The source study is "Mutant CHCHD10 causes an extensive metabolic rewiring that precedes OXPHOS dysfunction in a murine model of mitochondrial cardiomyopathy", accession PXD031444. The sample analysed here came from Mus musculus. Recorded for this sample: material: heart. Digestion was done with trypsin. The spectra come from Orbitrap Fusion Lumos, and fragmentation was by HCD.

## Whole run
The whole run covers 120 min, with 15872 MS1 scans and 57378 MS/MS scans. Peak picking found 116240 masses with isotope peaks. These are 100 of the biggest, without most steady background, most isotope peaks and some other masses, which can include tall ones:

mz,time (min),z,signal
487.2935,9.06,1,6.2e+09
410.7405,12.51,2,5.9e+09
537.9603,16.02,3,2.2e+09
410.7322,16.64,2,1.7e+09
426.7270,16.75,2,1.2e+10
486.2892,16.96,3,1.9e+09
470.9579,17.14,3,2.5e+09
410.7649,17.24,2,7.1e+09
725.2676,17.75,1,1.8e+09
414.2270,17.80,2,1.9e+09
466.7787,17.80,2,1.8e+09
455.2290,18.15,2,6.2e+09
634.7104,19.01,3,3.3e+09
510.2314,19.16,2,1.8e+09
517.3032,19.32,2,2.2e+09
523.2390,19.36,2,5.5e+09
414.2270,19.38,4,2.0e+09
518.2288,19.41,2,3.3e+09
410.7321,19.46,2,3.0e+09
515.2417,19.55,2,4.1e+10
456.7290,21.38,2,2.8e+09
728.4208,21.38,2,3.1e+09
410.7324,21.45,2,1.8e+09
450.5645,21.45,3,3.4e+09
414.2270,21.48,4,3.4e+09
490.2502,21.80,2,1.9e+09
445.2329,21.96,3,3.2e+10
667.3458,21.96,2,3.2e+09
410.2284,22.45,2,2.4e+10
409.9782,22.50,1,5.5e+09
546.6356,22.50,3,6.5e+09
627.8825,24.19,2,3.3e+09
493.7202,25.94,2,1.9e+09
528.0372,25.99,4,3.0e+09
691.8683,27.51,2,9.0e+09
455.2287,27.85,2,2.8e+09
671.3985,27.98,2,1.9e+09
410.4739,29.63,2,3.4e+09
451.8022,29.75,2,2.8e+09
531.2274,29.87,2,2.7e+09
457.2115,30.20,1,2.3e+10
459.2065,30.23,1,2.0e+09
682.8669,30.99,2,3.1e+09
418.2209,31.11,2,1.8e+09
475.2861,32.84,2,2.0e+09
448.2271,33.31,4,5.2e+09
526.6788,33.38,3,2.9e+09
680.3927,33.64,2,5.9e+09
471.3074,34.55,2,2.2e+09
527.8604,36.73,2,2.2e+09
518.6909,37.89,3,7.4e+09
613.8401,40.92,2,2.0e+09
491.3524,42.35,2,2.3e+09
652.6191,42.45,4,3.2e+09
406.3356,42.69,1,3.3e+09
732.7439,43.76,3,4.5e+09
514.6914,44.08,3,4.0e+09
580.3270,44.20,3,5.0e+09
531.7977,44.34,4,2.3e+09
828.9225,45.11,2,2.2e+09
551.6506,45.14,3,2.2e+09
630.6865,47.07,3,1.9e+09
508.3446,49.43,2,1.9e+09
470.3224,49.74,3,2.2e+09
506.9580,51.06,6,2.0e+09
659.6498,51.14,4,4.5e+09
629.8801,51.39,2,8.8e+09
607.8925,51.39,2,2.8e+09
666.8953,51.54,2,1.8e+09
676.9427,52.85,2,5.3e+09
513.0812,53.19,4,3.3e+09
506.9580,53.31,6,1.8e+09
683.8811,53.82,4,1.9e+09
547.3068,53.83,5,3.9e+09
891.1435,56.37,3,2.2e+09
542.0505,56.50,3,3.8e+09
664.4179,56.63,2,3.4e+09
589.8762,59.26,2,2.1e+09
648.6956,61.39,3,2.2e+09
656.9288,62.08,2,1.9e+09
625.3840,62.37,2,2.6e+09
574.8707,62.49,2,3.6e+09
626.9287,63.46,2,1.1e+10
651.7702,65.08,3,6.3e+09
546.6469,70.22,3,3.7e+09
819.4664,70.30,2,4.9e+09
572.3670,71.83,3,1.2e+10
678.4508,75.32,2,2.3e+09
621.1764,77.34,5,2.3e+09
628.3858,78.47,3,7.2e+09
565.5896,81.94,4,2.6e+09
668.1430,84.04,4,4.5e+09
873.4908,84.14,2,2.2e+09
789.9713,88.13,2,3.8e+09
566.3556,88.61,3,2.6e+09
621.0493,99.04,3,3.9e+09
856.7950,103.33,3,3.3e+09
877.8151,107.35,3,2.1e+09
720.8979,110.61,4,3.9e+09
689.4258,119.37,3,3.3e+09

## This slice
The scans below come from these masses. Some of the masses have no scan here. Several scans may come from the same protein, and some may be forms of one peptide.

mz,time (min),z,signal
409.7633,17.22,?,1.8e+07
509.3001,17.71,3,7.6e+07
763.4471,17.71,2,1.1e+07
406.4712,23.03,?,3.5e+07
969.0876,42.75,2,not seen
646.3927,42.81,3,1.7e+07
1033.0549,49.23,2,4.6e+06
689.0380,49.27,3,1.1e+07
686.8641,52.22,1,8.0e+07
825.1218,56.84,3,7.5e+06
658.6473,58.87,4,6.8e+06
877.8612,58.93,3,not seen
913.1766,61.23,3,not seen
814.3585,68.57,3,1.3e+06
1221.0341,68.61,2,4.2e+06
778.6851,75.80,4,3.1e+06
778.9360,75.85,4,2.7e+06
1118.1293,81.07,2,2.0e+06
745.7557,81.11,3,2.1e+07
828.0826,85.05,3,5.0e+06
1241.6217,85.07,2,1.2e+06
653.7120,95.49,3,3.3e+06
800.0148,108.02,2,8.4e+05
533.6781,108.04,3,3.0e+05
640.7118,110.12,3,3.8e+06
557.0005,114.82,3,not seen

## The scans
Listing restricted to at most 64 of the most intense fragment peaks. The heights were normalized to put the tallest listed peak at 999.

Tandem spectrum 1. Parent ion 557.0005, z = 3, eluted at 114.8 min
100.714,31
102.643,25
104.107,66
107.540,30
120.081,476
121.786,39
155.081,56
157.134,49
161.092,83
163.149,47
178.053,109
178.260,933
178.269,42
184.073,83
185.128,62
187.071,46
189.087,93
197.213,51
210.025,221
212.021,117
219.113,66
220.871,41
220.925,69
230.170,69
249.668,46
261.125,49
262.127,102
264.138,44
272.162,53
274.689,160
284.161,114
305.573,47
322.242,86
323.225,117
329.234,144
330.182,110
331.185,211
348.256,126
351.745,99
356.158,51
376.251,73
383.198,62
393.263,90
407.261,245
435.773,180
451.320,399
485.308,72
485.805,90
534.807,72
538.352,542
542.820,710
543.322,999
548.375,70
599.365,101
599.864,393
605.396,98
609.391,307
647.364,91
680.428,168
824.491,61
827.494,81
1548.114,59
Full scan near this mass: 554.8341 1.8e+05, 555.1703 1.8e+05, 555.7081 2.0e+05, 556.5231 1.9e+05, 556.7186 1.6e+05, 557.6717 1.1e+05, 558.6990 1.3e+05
Leading candidate: unidentified

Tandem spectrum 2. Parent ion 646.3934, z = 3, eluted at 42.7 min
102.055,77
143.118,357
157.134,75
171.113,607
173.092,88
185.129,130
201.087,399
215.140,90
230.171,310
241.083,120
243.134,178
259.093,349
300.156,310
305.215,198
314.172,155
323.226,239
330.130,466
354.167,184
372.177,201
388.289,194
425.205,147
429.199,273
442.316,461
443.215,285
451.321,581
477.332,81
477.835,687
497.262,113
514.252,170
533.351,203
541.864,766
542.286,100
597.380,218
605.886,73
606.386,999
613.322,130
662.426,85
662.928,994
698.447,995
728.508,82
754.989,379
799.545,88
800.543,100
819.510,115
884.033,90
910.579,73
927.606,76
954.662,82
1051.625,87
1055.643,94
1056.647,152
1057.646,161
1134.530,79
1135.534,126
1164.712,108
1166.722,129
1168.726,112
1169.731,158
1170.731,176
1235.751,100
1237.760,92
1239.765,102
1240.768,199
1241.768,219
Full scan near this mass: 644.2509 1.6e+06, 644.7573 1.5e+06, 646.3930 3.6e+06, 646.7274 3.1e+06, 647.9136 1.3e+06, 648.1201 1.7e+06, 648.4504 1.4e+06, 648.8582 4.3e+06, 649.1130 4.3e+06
Leading candidate: VAEELALEQAK(tmtpro)K(tmtpro)
Confidence: very strong, 99%
Fragment ions:
| m/z | ion |
|---|---|
| 606.386 | y5^2+ |
| 698.447 | y7^2+ |
| 662.928 | y6^2+ |
| 541.864 | y4^2+ |
| 477.835 | y3^2+ |
| 171.113 | b2 |
| 451.321 | y1 |
| 330.130 | internal-AEE |
| 442.316 | y2^2+ |
| 201.087 | internal-AE |
| 754.989 | y8^2+ |
| 143.118 | a2 |
| 259.093 | internal-EE |
| 300.156 | b3 |
| 443.215 | internal-AEEL |
| 429.199 | b4 |
| 597.380 | y5-H2O^2+ |
| 533.351 | y4-NH3^2+ |
| 372.177 | internal-EEL |
| 305.215 | tag ion |
| 354.167 | internal-EEL-H2O |
| 243.134 | internal-EL |
| 314.172 | internal-ELA |
| 185.129 | internal-LA |
| 613.322 | b6 |
| 241.083 | internal-EE-H2O |
| 819.510 | y9^2+ |
| 542.286 | b5 |
| 215.140 | internal-EL-CO |
| 884.033 | y10^2+ |
| 173.092 | internal-AE-CO |
| 954.662 | y3 |
| 102.055 | immonium E |
| 157.134 | internal-LA-CO |

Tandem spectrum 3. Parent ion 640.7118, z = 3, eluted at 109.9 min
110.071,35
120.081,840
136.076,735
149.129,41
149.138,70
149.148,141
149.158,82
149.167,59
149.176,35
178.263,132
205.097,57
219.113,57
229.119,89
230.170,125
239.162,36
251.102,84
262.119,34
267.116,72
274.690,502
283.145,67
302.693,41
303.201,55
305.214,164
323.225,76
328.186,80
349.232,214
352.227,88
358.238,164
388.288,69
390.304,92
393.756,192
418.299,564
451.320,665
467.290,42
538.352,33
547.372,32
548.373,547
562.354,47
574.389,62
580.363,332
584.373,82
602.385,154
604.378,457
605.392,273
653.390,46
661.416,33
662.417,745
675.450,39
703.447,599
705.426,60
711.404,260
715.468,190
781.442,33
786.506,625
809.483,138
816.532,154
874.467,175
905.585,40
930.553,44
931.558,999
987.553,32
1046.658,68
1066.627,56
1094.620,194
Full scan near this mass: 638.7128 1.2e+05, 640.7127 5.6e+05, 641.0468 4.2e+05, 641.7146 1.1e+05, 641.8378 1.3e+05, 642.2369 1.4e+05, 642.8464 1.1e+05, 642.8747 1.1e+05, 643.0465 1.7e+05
Leading candidate: (tmtpro)-LPSLAFLYMEK(tmtpro)
Confidence: very strong, 99%
Fragment ions:
| m/z | ion |
|---|---|
| 120.081 | immonium F |
| 136.076 | immonium Y |
| 451.320 | y1 |
| 786.506 | b5 |
| 418.299 | b1 |
| 580.363 | y2 |
| 711.404 | y3 |
| 715.468 | b4 |
| 874.467 | y4 |
| 305.214 | tag ion |
| 602.385 | b3 |
| 390.304 | a1 |
| 584.373 | b3-H2O |
| 1046.658 | b7 |
| 574.389 | a3 |
| 562.354 | y2-H2O |
| 987.553 | y5 |

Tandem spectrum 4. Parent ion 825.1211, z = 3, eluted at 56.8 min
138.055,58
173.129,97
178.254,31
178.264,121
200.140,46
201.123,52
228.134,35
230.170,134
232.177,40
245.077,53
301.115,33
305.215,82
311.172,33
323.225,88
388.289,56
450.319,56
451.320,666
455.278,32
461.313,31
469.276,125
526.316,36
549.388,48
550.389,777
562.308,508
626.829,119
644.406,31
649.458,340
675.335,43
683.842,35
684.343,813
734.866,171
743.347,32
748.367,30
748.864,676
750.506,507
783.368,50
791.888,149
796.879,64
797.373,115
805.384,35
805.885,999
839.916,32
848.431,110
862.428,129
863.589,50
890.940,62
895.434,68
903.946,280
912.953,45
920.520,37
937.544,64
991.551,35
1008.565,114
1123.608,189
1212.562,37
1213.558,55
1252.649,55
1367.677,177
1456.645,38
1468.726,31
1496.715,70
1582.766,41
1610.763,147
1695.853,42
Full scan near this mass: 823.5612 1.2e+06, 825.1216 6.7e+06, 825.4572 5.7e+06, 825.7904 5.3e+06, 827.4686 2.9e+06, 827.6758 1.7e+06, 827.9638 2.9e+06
Leading candidate: (tmtpro)-RVTFEADEN(deam)ENITVVK(tmtpro)
Confidence: very strong, 99%
Fragment ions:
| m/z | ion |
|---|---|
| 805.885 | b11^2+ |
| 684.343 | b9^2+ |
| 550.389 | y2 |
| 748.864 | b10^2+ |
| 451.320 | y1 |
| 562.308 | b7^2+ |
| 750.506 | y4 |
| 649.458 | y3 |
| 903.946 | b13-H2O^2+ |
| 1123.608 | b7 |
| 1367.677 | b9 |
| 1610.763 | b11 |
| 862.428 | b12^2+ |
| 469.276 | b5^2+ |
| 626.829 | b8^2+ |
| 797.373 | b11-NH3^2+ |
| 173.129 | internal-VT-CO |
| 305.215 | tag ion |
| 1496.715 | b10 |
| 796.879 | b11-H2O^2+ |
| 937.544 | b5 |
| 1252.649 | b8 |
| 245.077 | internal-DE |
| 201.123 | internal-VT |
| 863.589 | y5 |
| 200.140 | internal-NI-CO |
| 912.953 | b13^2+ |
| 675.335 | b9-H2O^2+ |
| 1582.766 | a11 |
| 920.520 | b5-NH3 |
| 991.551 | b6-NH3 |
| 228.134 | internal-NI |
| 1468.726 | a10 |
| 644.406 | b3-NH3 |
| 461.313 | b1 |

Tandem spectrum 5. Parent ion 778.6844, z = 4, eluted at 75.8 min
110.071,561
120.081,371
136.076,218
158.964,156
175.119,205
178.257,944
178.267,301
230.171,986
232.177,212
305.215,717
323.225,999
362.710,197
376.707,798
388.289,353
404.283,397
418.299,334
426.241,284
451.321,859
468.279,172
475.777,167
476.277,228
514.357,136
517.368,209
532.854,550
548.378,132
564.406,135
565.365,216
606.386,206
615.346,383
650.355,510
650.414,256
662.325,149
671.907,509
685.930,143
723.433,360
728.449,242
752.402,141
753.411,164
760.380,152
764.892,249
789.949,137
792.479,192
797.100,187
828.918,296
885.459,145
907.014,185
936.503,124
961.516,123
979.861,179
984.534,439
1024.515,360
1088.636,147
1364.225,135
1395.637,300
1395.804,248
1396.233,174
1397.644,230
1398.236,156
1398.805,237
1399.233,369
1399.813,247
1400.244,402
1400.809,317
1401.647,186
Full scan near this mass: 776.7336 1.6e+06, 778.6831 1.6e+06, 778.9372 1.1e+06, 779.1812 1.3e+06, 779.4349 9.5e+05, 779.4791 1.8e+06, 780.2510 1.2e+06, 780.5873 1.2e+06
Leading candidate: (tmtpro)-VIK(tmtpro)DFMIQGGDFTRGDGTGGK(tmtpro)
Confidence: very strong, 99%
Fragment ions:
| m/z | ion |
|---|---|
| 451.321 | y1 |
| 305.215 | tag ion |
| 532.854 | b4^2+ |
| 650.355 | y10^2+ |
| 671.907 | b6^2+ |
| 404.283 | b1 |
| 120.081 | immonium F |
| 1024.515 | y17^2+ |
| 723.433 | y5 |
| 828.918 | y14^2+ |
| 764.892 | y13^2+ |
| 728.449 | b7^2+ |
| 565.365 | y3 |
| 517.368 | b2 |
| 606.386 | b5^2+ |
| 792.479 | b8^2+ |
| 797.100 | b16^3+ |
| 907.014 | b11^2+ |
| 885.459 | y15^2+ |

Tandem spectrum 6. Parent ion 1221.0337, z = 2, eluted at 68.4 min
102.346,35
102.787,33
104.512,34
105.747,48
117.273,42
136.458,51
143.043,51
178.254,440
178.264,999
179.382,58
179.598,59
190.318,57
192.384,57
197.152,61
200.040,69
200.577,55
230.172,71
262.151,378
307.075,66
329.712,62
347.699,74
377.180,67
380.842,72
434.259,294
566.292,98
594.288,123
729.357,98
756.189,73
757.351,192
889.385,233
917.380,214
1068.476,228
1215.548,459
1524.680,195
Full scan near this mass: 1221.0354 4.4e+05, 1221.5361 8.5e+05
Leading candidate: (tmtpro)-EC(cam)YC(cam)PPDFPSALYC(cam)DSR
Confidence: very strong, 99%
Fragment ions:
| m/z | ion |
|---|---|
| 1215.548 | y10 |
| 262.151 | y2 |
| 434.259 | b1 |
| 889.385 | a4 |
| 1068.476 | y9 |
| 917.380 | b4 |
| 1524.680 | y13 |
| 757.351 | b3 |
| 594.288 | b2 |
| 566.292 | a2 |
| 729.357 | a3 |
| 377.180 | y3 |

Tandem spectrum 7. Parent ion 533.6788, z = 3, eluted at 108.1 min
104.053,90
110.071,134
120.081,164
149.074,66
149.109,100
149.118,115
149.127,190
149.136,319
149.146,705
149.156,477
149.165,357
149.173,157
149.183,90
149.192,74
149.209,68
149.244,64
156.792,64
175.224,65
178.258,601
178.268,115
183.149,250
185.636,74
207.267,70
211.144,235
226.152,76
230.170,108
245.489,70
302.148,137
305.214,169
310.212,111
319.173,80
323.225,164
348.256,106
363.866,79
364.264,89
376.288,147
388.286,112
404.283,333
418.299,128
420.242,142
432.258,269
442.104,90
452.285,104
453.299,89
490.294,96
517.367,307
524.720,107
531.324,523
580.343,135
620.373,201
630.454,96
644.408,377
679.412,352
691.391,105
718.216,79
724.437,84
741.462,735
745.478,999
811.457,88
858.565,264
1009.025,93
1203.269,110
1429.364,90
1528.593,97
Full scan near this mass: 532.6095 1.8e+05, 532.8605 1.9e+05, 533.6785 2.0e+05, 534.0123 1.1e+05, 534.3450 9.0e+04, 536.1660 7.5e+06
Leading candidate: (tmtpro)-VILDLPLVIGSR
Confidence: very strong, 99%
Fragment ions:
| m/z | ion |
|---|---|
| 745.478 | b4 |
| 741.462 | y7 |
| 531.324 | y5 |
| 644.408 | y6 |
| 404.283 | b1 |
| 517.367 | b2 |
| 432.258 | y4 |
| 858.565 | b5 |
| 305.214 | tag ion |
| 376.288 | a1 |
| 302.148 | y3-NH3 |
| 310.212 | internal-PLV |
| 630.454 | b3 |
| 724.437 | y7-NH3 |
| 319.173 | y3 |

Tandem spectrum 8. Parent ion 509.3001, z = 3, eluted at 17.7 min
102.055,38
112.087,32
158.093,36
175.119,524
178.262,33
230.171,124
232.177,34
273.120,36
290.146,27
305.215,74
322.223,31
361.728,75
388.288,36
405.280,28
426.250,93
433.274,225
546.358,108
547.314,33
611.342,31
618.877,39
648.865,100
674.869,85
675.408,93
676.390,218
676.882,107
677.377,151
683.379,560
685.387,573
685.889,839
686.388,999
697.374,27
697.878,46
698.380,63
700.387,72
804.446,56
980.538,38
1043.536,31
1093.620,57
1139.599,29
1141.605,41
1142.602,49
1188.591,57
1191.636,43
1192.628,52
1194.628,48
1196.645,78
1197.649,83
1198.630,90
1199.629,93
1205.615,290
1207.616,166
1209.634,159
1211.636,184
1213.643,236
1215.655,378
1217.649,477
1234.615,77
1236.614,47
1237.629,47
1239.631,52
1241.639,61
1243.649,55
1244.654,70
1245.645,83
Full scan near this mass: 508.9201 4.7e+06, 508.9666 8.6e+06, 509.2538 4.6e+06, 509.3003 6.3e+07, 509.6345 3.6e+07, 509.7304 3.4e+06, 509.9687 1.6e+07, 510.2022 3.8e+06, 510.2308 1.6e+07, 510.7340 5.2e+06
Leading candidate: (tmtpro)-QLEEK(tmtpro)DR
Confidence: very strong, 99%
Fragment ions:
| m/z | ion |
|---|---|
| 175.119 | y1 |
| 433.274 | b1 |
| 676.390 | b6^2+ |
| 546.358 | b2 |
| 426.250 | y4^2+ |
| 361.728 | y3^2+ |
| 305.215 | tag ion |
| 1093.620 | y6 |
| 804.446 | b4 |
| 618.877 | b5^2+ |
| 102.055 | immonium E |
| 980.538 | y5 |
| 273.120 | y2-NH3 |
| 158.093 | y1-NH3 |
| 547.314 | y6^2+ |
| 112.087 | immonium R-NH3 |
| 405.280 | a1 |
| 290.146 | y2 |

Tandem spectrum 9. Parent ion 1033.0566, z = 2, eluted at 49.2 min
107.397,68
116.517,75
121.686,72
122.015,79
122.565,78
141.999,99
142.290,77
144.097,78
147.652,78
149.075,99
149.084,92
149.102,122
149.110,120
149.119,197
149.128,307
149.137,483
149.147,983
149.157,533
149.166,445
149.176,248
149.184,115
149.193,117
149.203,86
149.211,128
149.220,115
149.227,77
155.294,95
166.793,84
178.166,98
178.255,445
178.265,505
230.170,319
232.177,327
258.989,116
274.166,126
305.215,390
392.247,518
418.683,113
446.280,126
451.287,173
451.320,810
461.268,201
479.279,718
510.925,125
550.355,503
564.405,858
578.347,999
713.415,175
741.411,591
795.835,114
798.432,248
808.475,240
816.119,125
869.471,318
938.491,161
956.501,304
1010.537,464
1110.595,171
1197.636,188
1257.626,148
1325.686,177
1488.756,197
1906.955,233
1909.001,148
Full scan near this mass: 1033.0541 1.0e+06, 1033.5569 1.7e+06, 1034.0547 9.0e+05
Leading candidate: (tmtpro)-SSVYGASVSDEDLK(tmtpro)
Confidence: very strong, 99%
Fragment ions:
| m/z | ion |
|---|---|
| 578.347 | b3 |
| 564.405 | y2 |
| 451.320 | y1 |
| 479.279 | b2 |
| 741.411 | b4 |
| 392.247 | b1 |
| 550.355 | a3 |
| 1010.537 | y6 |
| 305.215 | tag ion |
| 869.471 | b6 |
| 956.501 | b7 |
| 798.432 | b5 |
| 808.475 | y4 |
| 461.268 | b2-H2O |
| 713.415 | a4 |
| 451.287 | a2 |
| 938.491 | b7-H2O |
| 1257.626 | b10 |

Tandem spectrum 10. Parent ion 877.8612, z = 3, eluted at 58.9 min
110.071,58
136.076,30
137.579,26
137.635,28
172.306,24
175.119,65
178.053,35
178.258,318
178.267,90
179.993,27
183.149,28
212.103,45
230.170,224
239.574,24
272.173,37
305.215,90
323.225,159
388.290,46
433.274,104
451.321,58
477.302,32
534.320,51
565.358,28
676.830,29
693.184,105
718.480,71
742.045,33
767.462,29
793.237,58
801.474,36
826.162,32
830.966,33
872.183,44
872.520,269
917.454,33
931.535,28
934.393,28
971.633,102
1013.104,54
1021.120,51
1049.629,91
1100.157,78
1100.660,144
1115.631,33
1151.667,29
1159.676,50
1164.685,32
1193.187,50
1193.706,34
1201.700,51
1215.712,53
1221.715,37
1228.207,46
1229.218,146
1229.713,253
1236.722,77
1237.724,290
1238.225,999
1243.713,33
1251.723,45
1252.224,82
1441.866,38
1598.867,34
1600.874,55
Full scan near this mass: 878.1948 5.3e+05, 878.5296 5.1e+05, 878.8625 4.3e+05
Leading candidate: (tmtpro)-QTGPISATLVMTRPIK(tmtpro)GPR
Confidence: strong, 90%
Fragment ions:
| m/z | ion |
|---|---|
| 872.520 | y13^2+ |
| 1229.713 | b18^2+ M+1 |
| 1229.218 | b18^2+ |
| 1100.660 | y18^2+ M+1 |
| 433.274 | b1 |
| 971.633 | y6 |
| 1049.629 | y17^2+ |
| 305.215 | tag ion |
| 1100.157 | y18^2+ |
| 175.119 | y1 |
| 1021.120 | y16^2+ |
| 534.320 | b2 |
| 872.183 | p-NH3^3+ |
| 1441.866 | y10-NH3 |
| 272.173 | y2 |
| 801.474 | b5 |
| 830.966 | b13^2+ |

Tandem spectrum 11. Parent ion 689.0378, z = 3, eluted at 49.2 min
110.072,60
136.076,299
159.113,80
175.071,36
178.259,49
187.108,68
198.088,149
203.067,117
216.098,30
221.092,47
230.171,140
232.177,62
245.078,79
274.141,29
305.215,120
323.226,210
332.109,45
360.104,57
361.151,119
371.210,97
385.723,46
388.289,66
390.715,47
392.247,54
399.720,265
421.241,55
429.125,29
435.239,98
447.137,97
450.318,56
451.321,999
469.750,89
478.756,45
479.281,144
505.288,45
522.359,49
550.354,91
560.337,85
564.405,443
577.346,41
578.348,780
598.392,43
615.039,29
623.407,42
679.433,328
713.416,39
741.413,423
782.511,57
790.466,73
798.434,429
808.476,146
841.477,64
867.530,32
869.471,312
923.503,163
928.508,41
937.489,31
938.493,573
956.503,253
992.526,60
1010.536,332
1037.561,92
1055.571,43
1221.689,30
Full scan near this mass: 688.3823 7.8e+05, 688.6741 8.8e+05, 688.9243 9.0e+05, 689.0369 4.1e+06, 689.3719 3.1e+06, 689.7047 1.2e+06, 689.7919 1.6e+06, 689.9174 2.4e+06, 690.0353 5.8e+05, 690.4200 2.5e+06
Same neutral mass as scan 9, at another charge and at about the same time. Shared peaks include that scan's b4, b5, b6, b7, y1, y2, y4 and y6.
Leading candidate: (tmtpro)-SSVYGASVSDEDLK(tmtpro)
Confidence: very strong, 99%
Fragment ions:
| m/z | ion |
|---|---|
| 451.321 | y1 |
| 578.348 | b3 |
| 938.493 | b7-H2O |
| 564.405 | y2 |
| 798.434 | b5 |
| 741.413 | b4 |
| 1010.536 | y6 |
| 679.433 | y3 |
| 869.471 | b6 |
| 136.076 | immonium Y |
| 956.503 | b7 |
| 923.503 | y5 |
| 198.088 | internal-GAS-H2O |
| 808.476 | y4 |
| 479.281 | b2 |
| 305.215 | tag ion |
| 203.067 | internal-SD |
| 447.137 | internal-SDED |
| 1037.561 | b8-H2O |
| 550.354 | a3 |
| 560.337 | b3-H2O |
| 159.113 | internal-SV-CO |
| 245.078 | internal-DE |
| 790.466 | y4-H2O |
| 187.108 | internal-SV |
| 841.477 | a6 |
| 992.526 | y6-H2O |
| 360.104 | internal-DED |
| 392.247 | b1 |
| 221.092 | internal-YG |
| 332.109 | internal-SDE |
| 1055.571 | b8 |
| 928.508 | a7 |
| 713.416 | a4 |
| 175.071 | internal-SD-CO |
| 216.098 | internal-GAS |
| 274.141 | internal-SVS |

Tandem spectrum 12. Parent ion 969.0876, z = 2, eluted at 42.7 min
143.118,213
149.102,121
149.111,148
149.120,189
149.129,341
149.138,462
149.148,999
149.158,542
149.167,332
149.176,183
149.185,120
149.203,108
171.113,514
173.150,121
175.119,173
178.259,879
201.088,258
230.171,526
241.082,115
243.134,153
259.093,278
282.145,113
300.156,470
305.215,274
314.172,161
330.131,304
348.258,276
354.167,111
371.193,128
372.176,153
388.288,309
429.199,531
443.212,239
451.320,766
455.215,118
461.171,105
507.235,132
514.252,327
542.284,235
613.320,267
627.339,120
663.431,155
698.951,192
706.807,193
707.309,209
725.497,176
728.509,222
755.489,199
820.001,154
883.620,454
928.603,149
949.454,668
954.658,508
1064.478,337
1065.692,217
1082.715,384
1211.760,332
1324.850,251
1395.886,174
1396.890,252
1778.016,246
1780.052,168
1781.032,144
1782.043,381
The same neutral mass as scan 2, at another charge and at about the same time. The peaks in common include scan 2's b2, b3, b4, b5, b6, y1 and y3.
Leading candidate: VAEELALEQAK(tmtpro)K(tmtpro)
Confidence: very strong, 99%
Fragment ions:
| m/z | ion |
|---|---|
| 451.320 | y1 |
| 429.199 | b4 |
| 171.113 | b2 |
| 954.658 | y3 |
| 300.156 | b3 |
| 883.620 | y2 |
| 1082.715 | y4 |
| 1211.760 | y5 |
| 330.131 | internal-AEE |
| 305.215 | tag ion |
| 613.320 | b6 |
| 1396.890 | y7 M+1 |
| 1324.850 | y6 |
| 443.212 | internal-AEEL |
| 542.284 | b5 |
| 1065.692 | y4-NH3 |
| 143.118 | a2 |
| 1395.886 | y7 |
| 314.172 | internal-ELA |
| 372.176 | internal-EEL |
| 371.193 | internal-LEQ |
| 282.145 | b3-H2O |
| 354.167 | internal-EEL-H2O |

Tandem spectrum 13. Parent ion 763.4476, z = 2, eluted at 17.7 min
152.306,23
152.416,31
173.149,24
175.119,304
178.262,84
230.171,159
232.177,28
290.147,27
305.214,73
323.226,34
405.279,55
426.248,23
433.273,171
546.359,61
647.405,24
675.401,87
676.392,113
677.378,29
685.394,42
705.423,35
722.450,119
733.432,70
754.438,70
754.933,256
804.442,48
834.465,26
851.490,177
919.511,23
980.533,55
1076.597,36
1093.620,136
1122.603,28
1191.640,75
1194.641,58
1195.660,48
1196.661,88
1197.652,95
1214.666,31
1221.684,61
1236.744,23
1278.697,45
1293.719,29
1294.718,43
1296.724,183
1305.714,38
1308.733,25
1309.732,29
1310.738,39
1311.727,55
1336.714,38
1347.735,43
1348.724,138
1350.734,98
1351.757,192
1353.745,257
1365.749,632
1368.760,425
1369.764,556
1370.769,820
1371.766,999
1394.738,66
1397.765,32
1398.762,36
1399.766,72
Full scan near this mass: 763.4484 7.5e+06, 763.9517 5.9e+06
Same neutral mass as scan 8, at another charge and at about the same time. The peaks in common include scan 8's b2, b4, b6^2+, y1, y2, y4^2+, y5 and y6.
Leading candidate: (tmtpro)-QLEEK(tmtpro)DR
Confidence: very strong, 99%
Fragment ions:
| m/z | ion |
|---|---|
| 175.119 | y1 |
| 754.933 | p-NH3^2+ |
| 851.490 | y4 |
| 433.273 | b1 |
| 1093.620 | y6 |
| 722.450 | y3 |
| 676.392 | b6^2+ |
| 675.401 | b3 |
| 305.214 | tag ion |
| 754.438 | p-H2O^2+ |
| 546.359 | b2 |
| 980.533 | y5 |
| 405.279 | a1 |
| 804.442 | b4 |
| 1076.597 | y6-NH3 |
| 705.423 | y3-NH3 |
| 677.378 | internal-EK(tmtpro)D |
| 290.147 | y2 |
| 834.465 | y4-NH3 |
| 647.405 | a3 |
| 426.248 | y4^2+ |
| 1236.744 | b5 |

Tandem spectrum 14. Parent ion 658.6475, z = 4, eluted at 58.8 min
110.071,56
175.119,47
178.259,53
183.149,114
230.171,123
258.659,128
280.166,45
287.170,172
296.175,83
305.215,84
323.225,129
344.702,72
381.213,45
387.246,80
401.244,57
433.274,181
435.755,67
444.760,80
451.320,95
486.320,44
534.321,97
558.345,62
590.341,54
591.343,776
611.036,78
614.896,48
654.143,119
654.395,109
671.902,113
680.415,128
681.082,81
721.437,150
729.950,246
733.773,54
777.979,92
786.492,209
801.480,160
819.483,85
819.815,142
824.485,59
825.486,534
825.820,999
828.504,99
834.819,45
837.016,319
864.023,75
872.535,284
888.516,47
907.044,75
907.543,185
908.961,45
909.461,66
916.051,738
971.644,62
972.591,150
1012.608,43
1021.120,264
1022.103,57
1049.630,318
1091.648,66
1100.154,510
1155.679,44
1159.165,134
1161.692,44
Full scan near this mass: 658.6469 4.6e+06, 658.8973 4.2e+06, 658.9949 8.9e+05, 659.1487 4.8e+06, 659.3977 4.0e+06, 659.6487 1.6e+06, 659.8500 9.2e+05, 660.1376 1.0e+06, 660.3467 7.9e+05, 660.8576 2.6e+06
The same neutral mass as scan 10, in a different charge state and at about the same time. The peaks in common include scan 10's b1, b2, b5, y1, y13^2+, y16^2+, y17^2+ and y18^2+.
Leading candidate: (tmtpro)-QTGPISATLVMTRPIK(tmtpro)GPR
Confidence: very strong, 99%
Fragment ions:
| m/z | ion |
|---|---|
| 591.343 | b3 |
| 916.051 | y14^2+ |
| 1100.154 | y18^2+ |
| 837.016 | y12^2+ |
| 1049.630 | y17^2+ |
| 872.535 | y13^2+ |
| 1021.120 | y16^2+ |
| 729.950 | y10^2+ |
| 786.492 | y11^2+ |
| 907.543 | y14-NH3^2+ |
| 433.274 | b1 |
| 801.480 | b5 |
| 721.437 | y10-NH3^2+ |
| 972.591 | y15^2+ |
| 680.415 | y9^2+ |
| 654.143 | p-H2O^4+ |
| 671.902 | y9-NH3^2+ |
| 654.395 | p-NH3^4+ |
| 828.504 | y12-NH3^2+ |
| 534.321 | b2 |
| 777.979 | y11-NH3^2+ |
| 305.215 | tag ion |
| 681.082 | y16^3+ |
| 611.036 | y14^3+ |
| 864.023 | y13-NH3^2+ |
| 907.044 | y14-H2O^2+ |
| 1091.648 | y18-NH3^2+ |
| 558.345 | y12^3+ |
| 733.773 | y18^3+ |
| 614.896 | y8^2+ |
| 888.516 | b6 |
| 175.119 | y1 |
| 486.320 | y6^2+ |
| 1155.679 | b9-H2O |
| 1012.608 | y16-NH3^2+ |

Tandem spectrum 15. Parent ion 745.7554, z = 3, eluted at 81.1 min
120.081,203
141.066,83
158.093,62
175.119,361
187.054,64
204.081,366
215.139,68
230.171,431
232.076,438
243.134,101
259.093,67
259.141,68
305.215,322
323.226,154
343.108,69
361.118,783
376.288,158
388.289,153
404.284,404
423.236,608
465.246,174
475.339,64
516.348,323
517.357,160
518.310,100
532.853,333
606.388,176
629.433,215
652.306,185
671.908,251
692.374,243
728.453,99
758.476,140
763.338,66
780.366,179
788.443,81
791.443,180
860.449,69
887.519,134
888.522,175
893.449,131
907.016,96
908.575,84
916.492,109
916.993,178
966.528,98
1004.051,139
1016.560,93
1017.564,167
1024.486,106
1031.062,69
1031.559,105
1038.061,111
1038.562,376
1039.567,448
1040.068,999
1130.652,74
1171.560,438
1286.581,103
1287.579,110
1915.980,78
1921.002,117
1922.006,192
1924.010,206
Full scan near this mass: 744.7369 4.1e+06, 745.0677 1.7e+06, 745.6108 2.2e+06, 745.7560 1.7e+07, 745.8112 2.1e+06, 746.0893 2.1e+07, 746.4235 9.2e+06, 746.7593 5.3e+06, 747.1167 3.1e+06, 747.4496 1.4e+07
Against scan 5, the neutral mass is about 876.46 Da lighter. Shared peaks include that scan's b1, b4^2+, b5^2+, b6^2+, b7^2+ and b11^2+.
Leading candidate: (tmtpro)-VIK(tmtpro)DFMIQGGDFTR
Confidence: very strong, 99%
Fragment ions:
| m/z | ion |
|---|---|
| 423.236 | y3 |
| 1171.560 | y10 |
| 404.284 | b1 |
| 175.119 | y1 |
| 532.853 | b4^2+ |
| 305.215 | tag ion |
| 671.908 | b6^2+ |
| 120.081 | immonium F |
| 652.306 | y6 |
| 780.366 | y7 |
| 916.993 | y13^2+ M+1 |
| 606.388 | b5^2+ |
| 376.288 | a1 |
| 893.449 | y8 |
| 1287.579 | y11 M+1 |
| 916.492 | y13^2+ |
| 1024.486 | y9 |
| 1286.581 | y11 |
| 728.453 | b7^2+ |
| 907.016 | b11^2+ |
| 259.141 | y2-NH3 |
| 763.338 | y7-NH3 |
| 475.339 | b3^2+ |
| 158.093 | y1-NH3 |

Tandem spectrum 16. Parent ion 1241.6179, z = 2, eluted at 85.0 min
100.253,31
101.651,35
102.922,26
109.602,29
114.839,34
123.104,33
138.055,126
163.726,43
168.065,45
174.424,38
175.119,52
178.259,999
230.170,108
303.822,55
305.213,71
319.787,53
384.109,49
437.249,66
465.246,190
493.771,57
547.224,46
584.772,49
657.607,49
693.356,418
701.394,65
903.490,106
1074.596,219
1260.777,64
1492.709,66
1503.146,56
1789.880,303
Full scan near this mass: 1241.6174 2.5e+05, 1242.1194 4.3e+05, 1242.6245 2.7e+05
Leading candidate: (tmtpro)-C(cam)IDPISC(cam)EEPYLLIGENR
Confidence: strong, 90%
Fragment ions:
| m/z | ion |
|---|---|
| 693.356 | b3 |
| 1789.880 | y15 |
| 1074.596 | y9 |
| 465.246 | b1 |
| 903.490 | b5 |
| 305.213 | tag ion |
| 1492.709 | y12 |
| 437.249 | a1 |
| 701.394 | y6 |
| 175.119 | y1 |

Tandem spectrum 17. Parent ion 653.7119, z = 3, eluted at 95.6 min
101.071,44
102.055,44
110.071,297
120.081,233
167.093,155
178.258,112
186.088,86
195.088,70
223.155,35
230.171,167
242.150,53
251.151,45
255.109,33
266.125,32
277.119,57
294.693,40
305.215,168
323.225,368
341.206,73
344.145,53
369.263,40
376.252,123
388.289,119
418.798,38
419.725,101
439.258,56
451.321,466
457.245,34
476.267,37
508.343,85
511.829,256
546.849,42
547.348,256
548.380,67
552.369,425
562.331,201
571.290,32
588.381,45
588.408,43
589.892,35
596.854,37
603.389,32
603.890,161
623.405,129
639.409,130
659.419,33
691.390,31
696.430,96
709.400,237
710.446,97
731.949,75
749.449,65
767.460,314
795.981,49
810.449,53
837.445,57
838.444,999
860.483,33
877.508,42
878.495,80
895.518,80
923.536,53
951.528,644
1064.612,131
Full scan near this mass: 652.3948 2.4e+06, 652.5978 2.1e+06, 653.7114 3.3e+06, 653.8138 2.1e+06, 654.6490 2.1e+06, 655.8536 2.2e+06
Leading candidate: (tmtpro)-AWFELIQGSATK(tmtpro)
Confidence: very strong, 99%
Fragment ions:
| m/z | ion |
|---|---|
| 838.444 | b4 |
| 951.528 | b5 |
| 451.321 | y1 |
| 552.369 | y2 |
| 767.460 | y5 |
| 709.400 | b3 |
| 120.081 | immonium F |
| 562.331 | b2 |
| 305.215 | tag ion |
| 1064.612 | b6 |
| 623.405 | y3 |
| 376.252 | b1 |
| 186.088 | internal-QG |
| 895.518 | y6 |
| 878.495 | y6-NH3 |
| 749.449 | y5-H2O |
| 277.119 | internal-FE |
| 439.258 | y6-H2O^2+ |
| 810.449 | a4 |
| 923.536 | a5 |
| 242.150 | internal-IQ |
| 101.071 | immonium Q |
| 102.055 | immonium E |
| 877.508 | y6-H2O |
| 691.390 | b3-H2O |

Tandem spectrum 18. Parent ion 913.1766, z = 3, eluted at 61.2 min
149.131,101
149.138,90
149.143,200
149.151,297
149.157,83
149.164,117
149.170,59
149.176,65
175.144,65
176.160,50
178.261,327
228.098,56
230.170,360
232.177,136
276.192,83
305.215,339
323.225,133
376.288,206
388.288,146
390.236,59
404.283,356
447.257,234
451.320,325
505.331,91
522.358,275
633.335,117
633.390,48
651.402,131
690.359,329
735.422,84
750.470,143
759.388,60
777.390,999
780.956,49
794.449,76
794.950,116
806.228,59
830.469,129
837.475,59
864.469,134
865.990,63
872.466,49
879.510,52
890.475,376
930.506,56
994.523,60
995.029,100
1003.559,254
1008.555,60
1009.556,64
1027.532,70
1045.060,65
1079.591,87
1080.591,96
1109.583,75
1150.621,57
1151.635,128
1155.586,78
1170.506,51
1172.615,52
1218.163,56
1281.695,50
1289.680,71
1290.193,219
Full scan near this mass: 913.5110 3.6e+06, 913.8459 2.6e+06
Leading candidate: (tmtpro)-VTTEEYQK(tmtpro)AAEEVEAK(tmtpro)
Confidence: very strong, 99%
Fragment ions:
| m/z | ion |
|---|---|
| 404.283 | b1 |
| 305.215 | tag ion |
| 451.320 | y1 |
| 522.358 | y2 |
| 376.288 | a1 |
| 750.470 | y4 |
| 864.469 | b5 |
| 651.402 | y3 |
| 794.950 | b8^2+ M+1 |
| 995.029 | b12^2+ M+1 |
| 1080.591 | y7 M+1 |
| 505.331 | b2 |
| 1079.591 | y7 |
| 735.422 | b4 |
| 1155.586 | b7 |
| 794.449 | b8^2+ |
| 1027.532 | b6 |
| 1009.556 | y6 M+1 |
| 994.523 | b12^2+ |
| 1008.555 | y6 |
| 1150.621 | y8 |
| 879.510 | y5 |
| 633.390 | y3-H2O |

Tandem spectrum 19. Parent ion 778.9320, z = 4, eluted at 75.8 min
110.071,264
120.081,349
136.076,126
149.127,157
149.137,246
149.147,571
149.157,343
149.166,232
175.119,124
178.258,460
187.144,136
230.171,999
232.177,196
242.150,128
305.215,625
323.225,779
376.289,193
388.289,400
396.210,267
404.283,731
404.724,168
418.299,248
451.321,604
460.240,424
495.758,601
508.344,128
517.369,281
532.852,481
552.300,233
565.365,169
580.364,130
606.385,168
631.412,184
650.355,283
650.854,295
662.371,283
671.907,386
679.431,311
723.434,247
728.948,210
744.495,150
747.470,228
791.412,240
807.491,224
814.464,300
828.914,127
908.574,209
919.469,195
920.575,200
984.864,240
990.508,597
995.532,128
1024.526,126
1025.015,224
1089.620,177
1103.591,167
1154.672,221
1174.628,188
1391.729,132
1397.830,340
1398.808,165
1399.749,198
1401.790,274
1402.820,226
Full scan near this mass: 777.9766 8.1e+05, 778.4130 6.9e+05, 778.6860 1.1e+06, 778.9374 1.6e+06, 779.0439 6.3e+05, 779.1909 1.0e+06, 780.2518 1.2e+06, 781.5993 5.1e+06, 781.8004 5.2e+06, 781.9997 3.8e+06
Leading candidate: (tmtpro)-VIK(tmtpro)DFMIQGGDFTRGDGTGGK(tmtpro) at M+1
Confidence: moderate, 80%
Competing matches: (tmtpro)-VIK(tmtpro)DFMIQ(deam)GGDFTRGDGTGGK(tmtpro), very weak, 5%
Either deamidation, or the instrument picked a heavier isotope.
Fragment ions (top candidate):
| m/z | ion |
|---|---|
| 404.283 | b1 |
| 305.215 | tag ion |
| 451.321 | y1 |
| 532.852 | b4^2+ |
| 671.907 | b6^2+ |
| 120.081 | immonium F |
| 650.854 | y10^2+ M+1 |
| 650.355 | y10^2+ |
| 517.369 | b2 |
| 723.434 | y5 |
| 376.289 | a1 |
| 565.365 | y3 |
| 606.385 | b5^2+ |
| 508.344 | y2 |
| 828.914 | y14^2+ |
| 1024.526 | y17^2+ |

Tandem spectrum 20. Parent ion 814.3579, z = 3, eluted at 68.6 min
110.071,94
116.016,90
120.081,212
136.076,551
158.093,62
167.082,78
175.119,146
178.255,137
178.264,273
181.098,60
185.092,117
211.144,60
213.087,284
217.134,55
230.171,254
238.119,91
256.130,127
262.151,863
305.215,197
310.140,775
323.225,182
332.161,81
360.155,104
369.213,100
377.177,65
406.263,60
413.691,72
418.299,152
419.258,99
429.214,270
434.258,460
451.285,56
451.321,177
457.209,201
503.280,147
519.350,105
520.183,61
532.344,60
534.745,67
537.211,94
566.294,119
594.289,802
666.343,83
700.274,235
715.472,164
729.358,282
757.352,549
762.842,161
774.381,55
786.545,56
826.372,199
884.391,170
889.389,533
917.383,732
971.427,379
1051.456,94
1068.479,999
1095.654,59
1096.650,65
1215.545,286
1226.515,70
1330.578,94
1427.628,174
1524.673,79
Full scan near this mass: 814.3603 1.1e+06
Same neutral mass as scan 6, in a different charge state and at about the same time. Recurring here: scan 6's b2, b3, b4, y2, y3, y9, y10 and y13.
Leading candidate: (tmtpro)-EC(cam)YC(cam)PPDFPSALYC(cam)DSR
Confidence: very strong, 99%
Fragment ions:
| m/z | ion |
|---|---|
| 1068.479 | y9 |
| 262.151 | y2 |
| 594.289 | b2 |
| 310.140 | internal-PPD |
| 917.383 | b4 |
| 136.076 | immonium Y |
| 757.352 | b3 |
| 889.389 | a4 |
| 434.258 | b1 |
| 971.427 | y8 |
| 1215.545 | y10 |
| 213.087 | internal-PD |
| 729.358 | a3 |
| 700.274 | y5 |
| 120.081 | immonium F |
| 457.209 | internal-PPDF |
| 305.215 | tag ion |
| 1427.628 | y12 |
| 884.391 | y7 |
| 762.842 | y13^2+ |
| 175.119 | y1 |
| 256.130 | internal-PSA |
| 566.294 | a2 |
| 185.092 | internal-PS |
| 360.155 | y3-NH3 |
| 369.213 | internal-PSAL |
| 1051.456 | y9-NH3 |
| 537.211 | y4 |
| 1330.578 | y11 |
| 238.119 | internal-PSA-H2O |
| 332.161 | internal-FPS |
| 1524.673 | y13 |
| 167.082 | internal-PS-H2O |
| 1226.515 | b7 |
| 534.745 | y9^2+ |
| 377.177 | y3 |
| 158.093 | y1-NH3 |
| 520.183 | y4-NH3 |
| 406.263 | a1 |

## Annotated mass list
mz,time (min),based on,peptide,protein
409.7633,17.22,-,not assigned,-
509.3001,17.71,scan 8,(tmtpro)-QLEEK(tmtpro)DR,Chchd3 (or a close relative)
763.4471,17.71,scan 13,(tmtpro)-QLEEK(tmtpro)DR,Chchd3 (or a close relative)
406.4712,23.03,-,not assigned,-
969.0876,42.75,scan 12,VAEELALEQAK(tmtpro)K(tmtpro),Chchd3
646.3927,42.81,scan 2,VAEELALEQAK(tmtpro)K(tmtpro),Chchd3
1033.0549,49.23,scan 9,(tmtpro)-SSVYGASVSDEDLK(tmtpro),Chchd3
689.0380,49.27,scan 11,(tmtpro)-SSVYGASVSDEDLK(tmtpro),Chchd3
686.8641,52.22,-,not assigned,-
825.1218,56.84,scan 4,(tmtpro)-RVTFEADEN(deam)ENITVVK(tmtpro),Chchd3
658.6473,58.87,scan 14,(tmtpro)-QTGPISATLVMTRPIK(tmtpro)GPR,Fbln5
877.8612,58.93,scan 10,(tmtpro)-QTGPISATLVMTRPIK(tmtpro)GPR,Fbln5
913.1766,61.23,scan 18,(tmtpro)-VTTEEYQK(tmtpro)AAEEVEAK(tmtpro),Chchd3
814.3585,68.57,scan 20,(tmtpro)-EC(cam)YC(cam)PPDFPSALYC(cam)DSR,Prelp
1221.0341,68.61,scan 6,(tmtpro)-EC(cam)YC(cam)PPDFPSALYC(cam)DSR,Prelp
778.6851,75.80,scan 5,(tmtpro)-VIK(tmtpro)DFMIQGGDFTRGDGTGGK(tmtpro),Ppib
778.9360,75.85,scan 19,(tmtpro)-VIK(tmtpro)DFMIQGGDFTRGDGTGGK(tmtpro) at M+1 (uncertain),Ppib
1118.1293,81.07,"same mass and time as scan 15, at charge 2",(tmtpro)-VIK(tmtpro)DFMIQGGDFTR,Ppib
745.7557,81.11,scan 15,(tmtpro)-VIK(tmtpro)DFMIQGGDFTR,Ppib
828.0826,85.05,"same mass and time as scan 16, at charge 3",(tmtpro)-C(cam)IDPISC(cam)EEPYLLIGENR,Fbln5
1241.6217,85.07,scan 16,(tmtpro)-C(cam)IDPISC(cam)EEPYLLIGENR,Fbln5
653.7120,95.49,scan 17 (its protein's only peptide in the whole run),(tmtpro)-AWFELIQGSATK(tmtpro),Mmrn2 (rests on one peptide)
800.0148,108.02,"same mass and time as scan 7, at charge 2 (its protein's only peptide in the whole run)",(tmtpro)-VILDLPLVIGSR,Txnip (rests on one peptide)
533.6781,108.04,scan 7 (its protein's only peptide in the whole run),(tmtpro)-VILDLPLVIGSR,Txnip (rests on one peptide)
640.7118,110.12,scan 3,(tmtpro)-LPSLAFLYMEK(tmtpro),Prelp
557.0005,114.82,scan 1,not assigned,-

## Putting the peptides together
- Scans 2, 4, 8, 9, 11, 12, 13 and 18: 5 peptides of MICOS complex subunit Mic19 (Chchd3, Q9CRB9). These scans cover residues 9-24, 50-63, 66-77, 126-132 and 158-173 of its 227 residues. 1 of the peptides could also come from a close relative.
- Scans 3, 6 and 20: 2 peptides of Prolargin (Prelp, Q9JK53). These scans cover residues 72-88 and 145-155 of its 378 residues.
- Scans 5, 15 and 19: 2 peptides of Peptidyl-prolyl cis-trans isomerase B (Ppib, P24369). These scans cover residues 96-116 of its 216 residues.
- Scans 10, 14 and 16: 2 peptides of Fibulin-5 (Fbln5, Q9WVH9). These scans cover residues 314-331 and 396-414 of its 448 residues.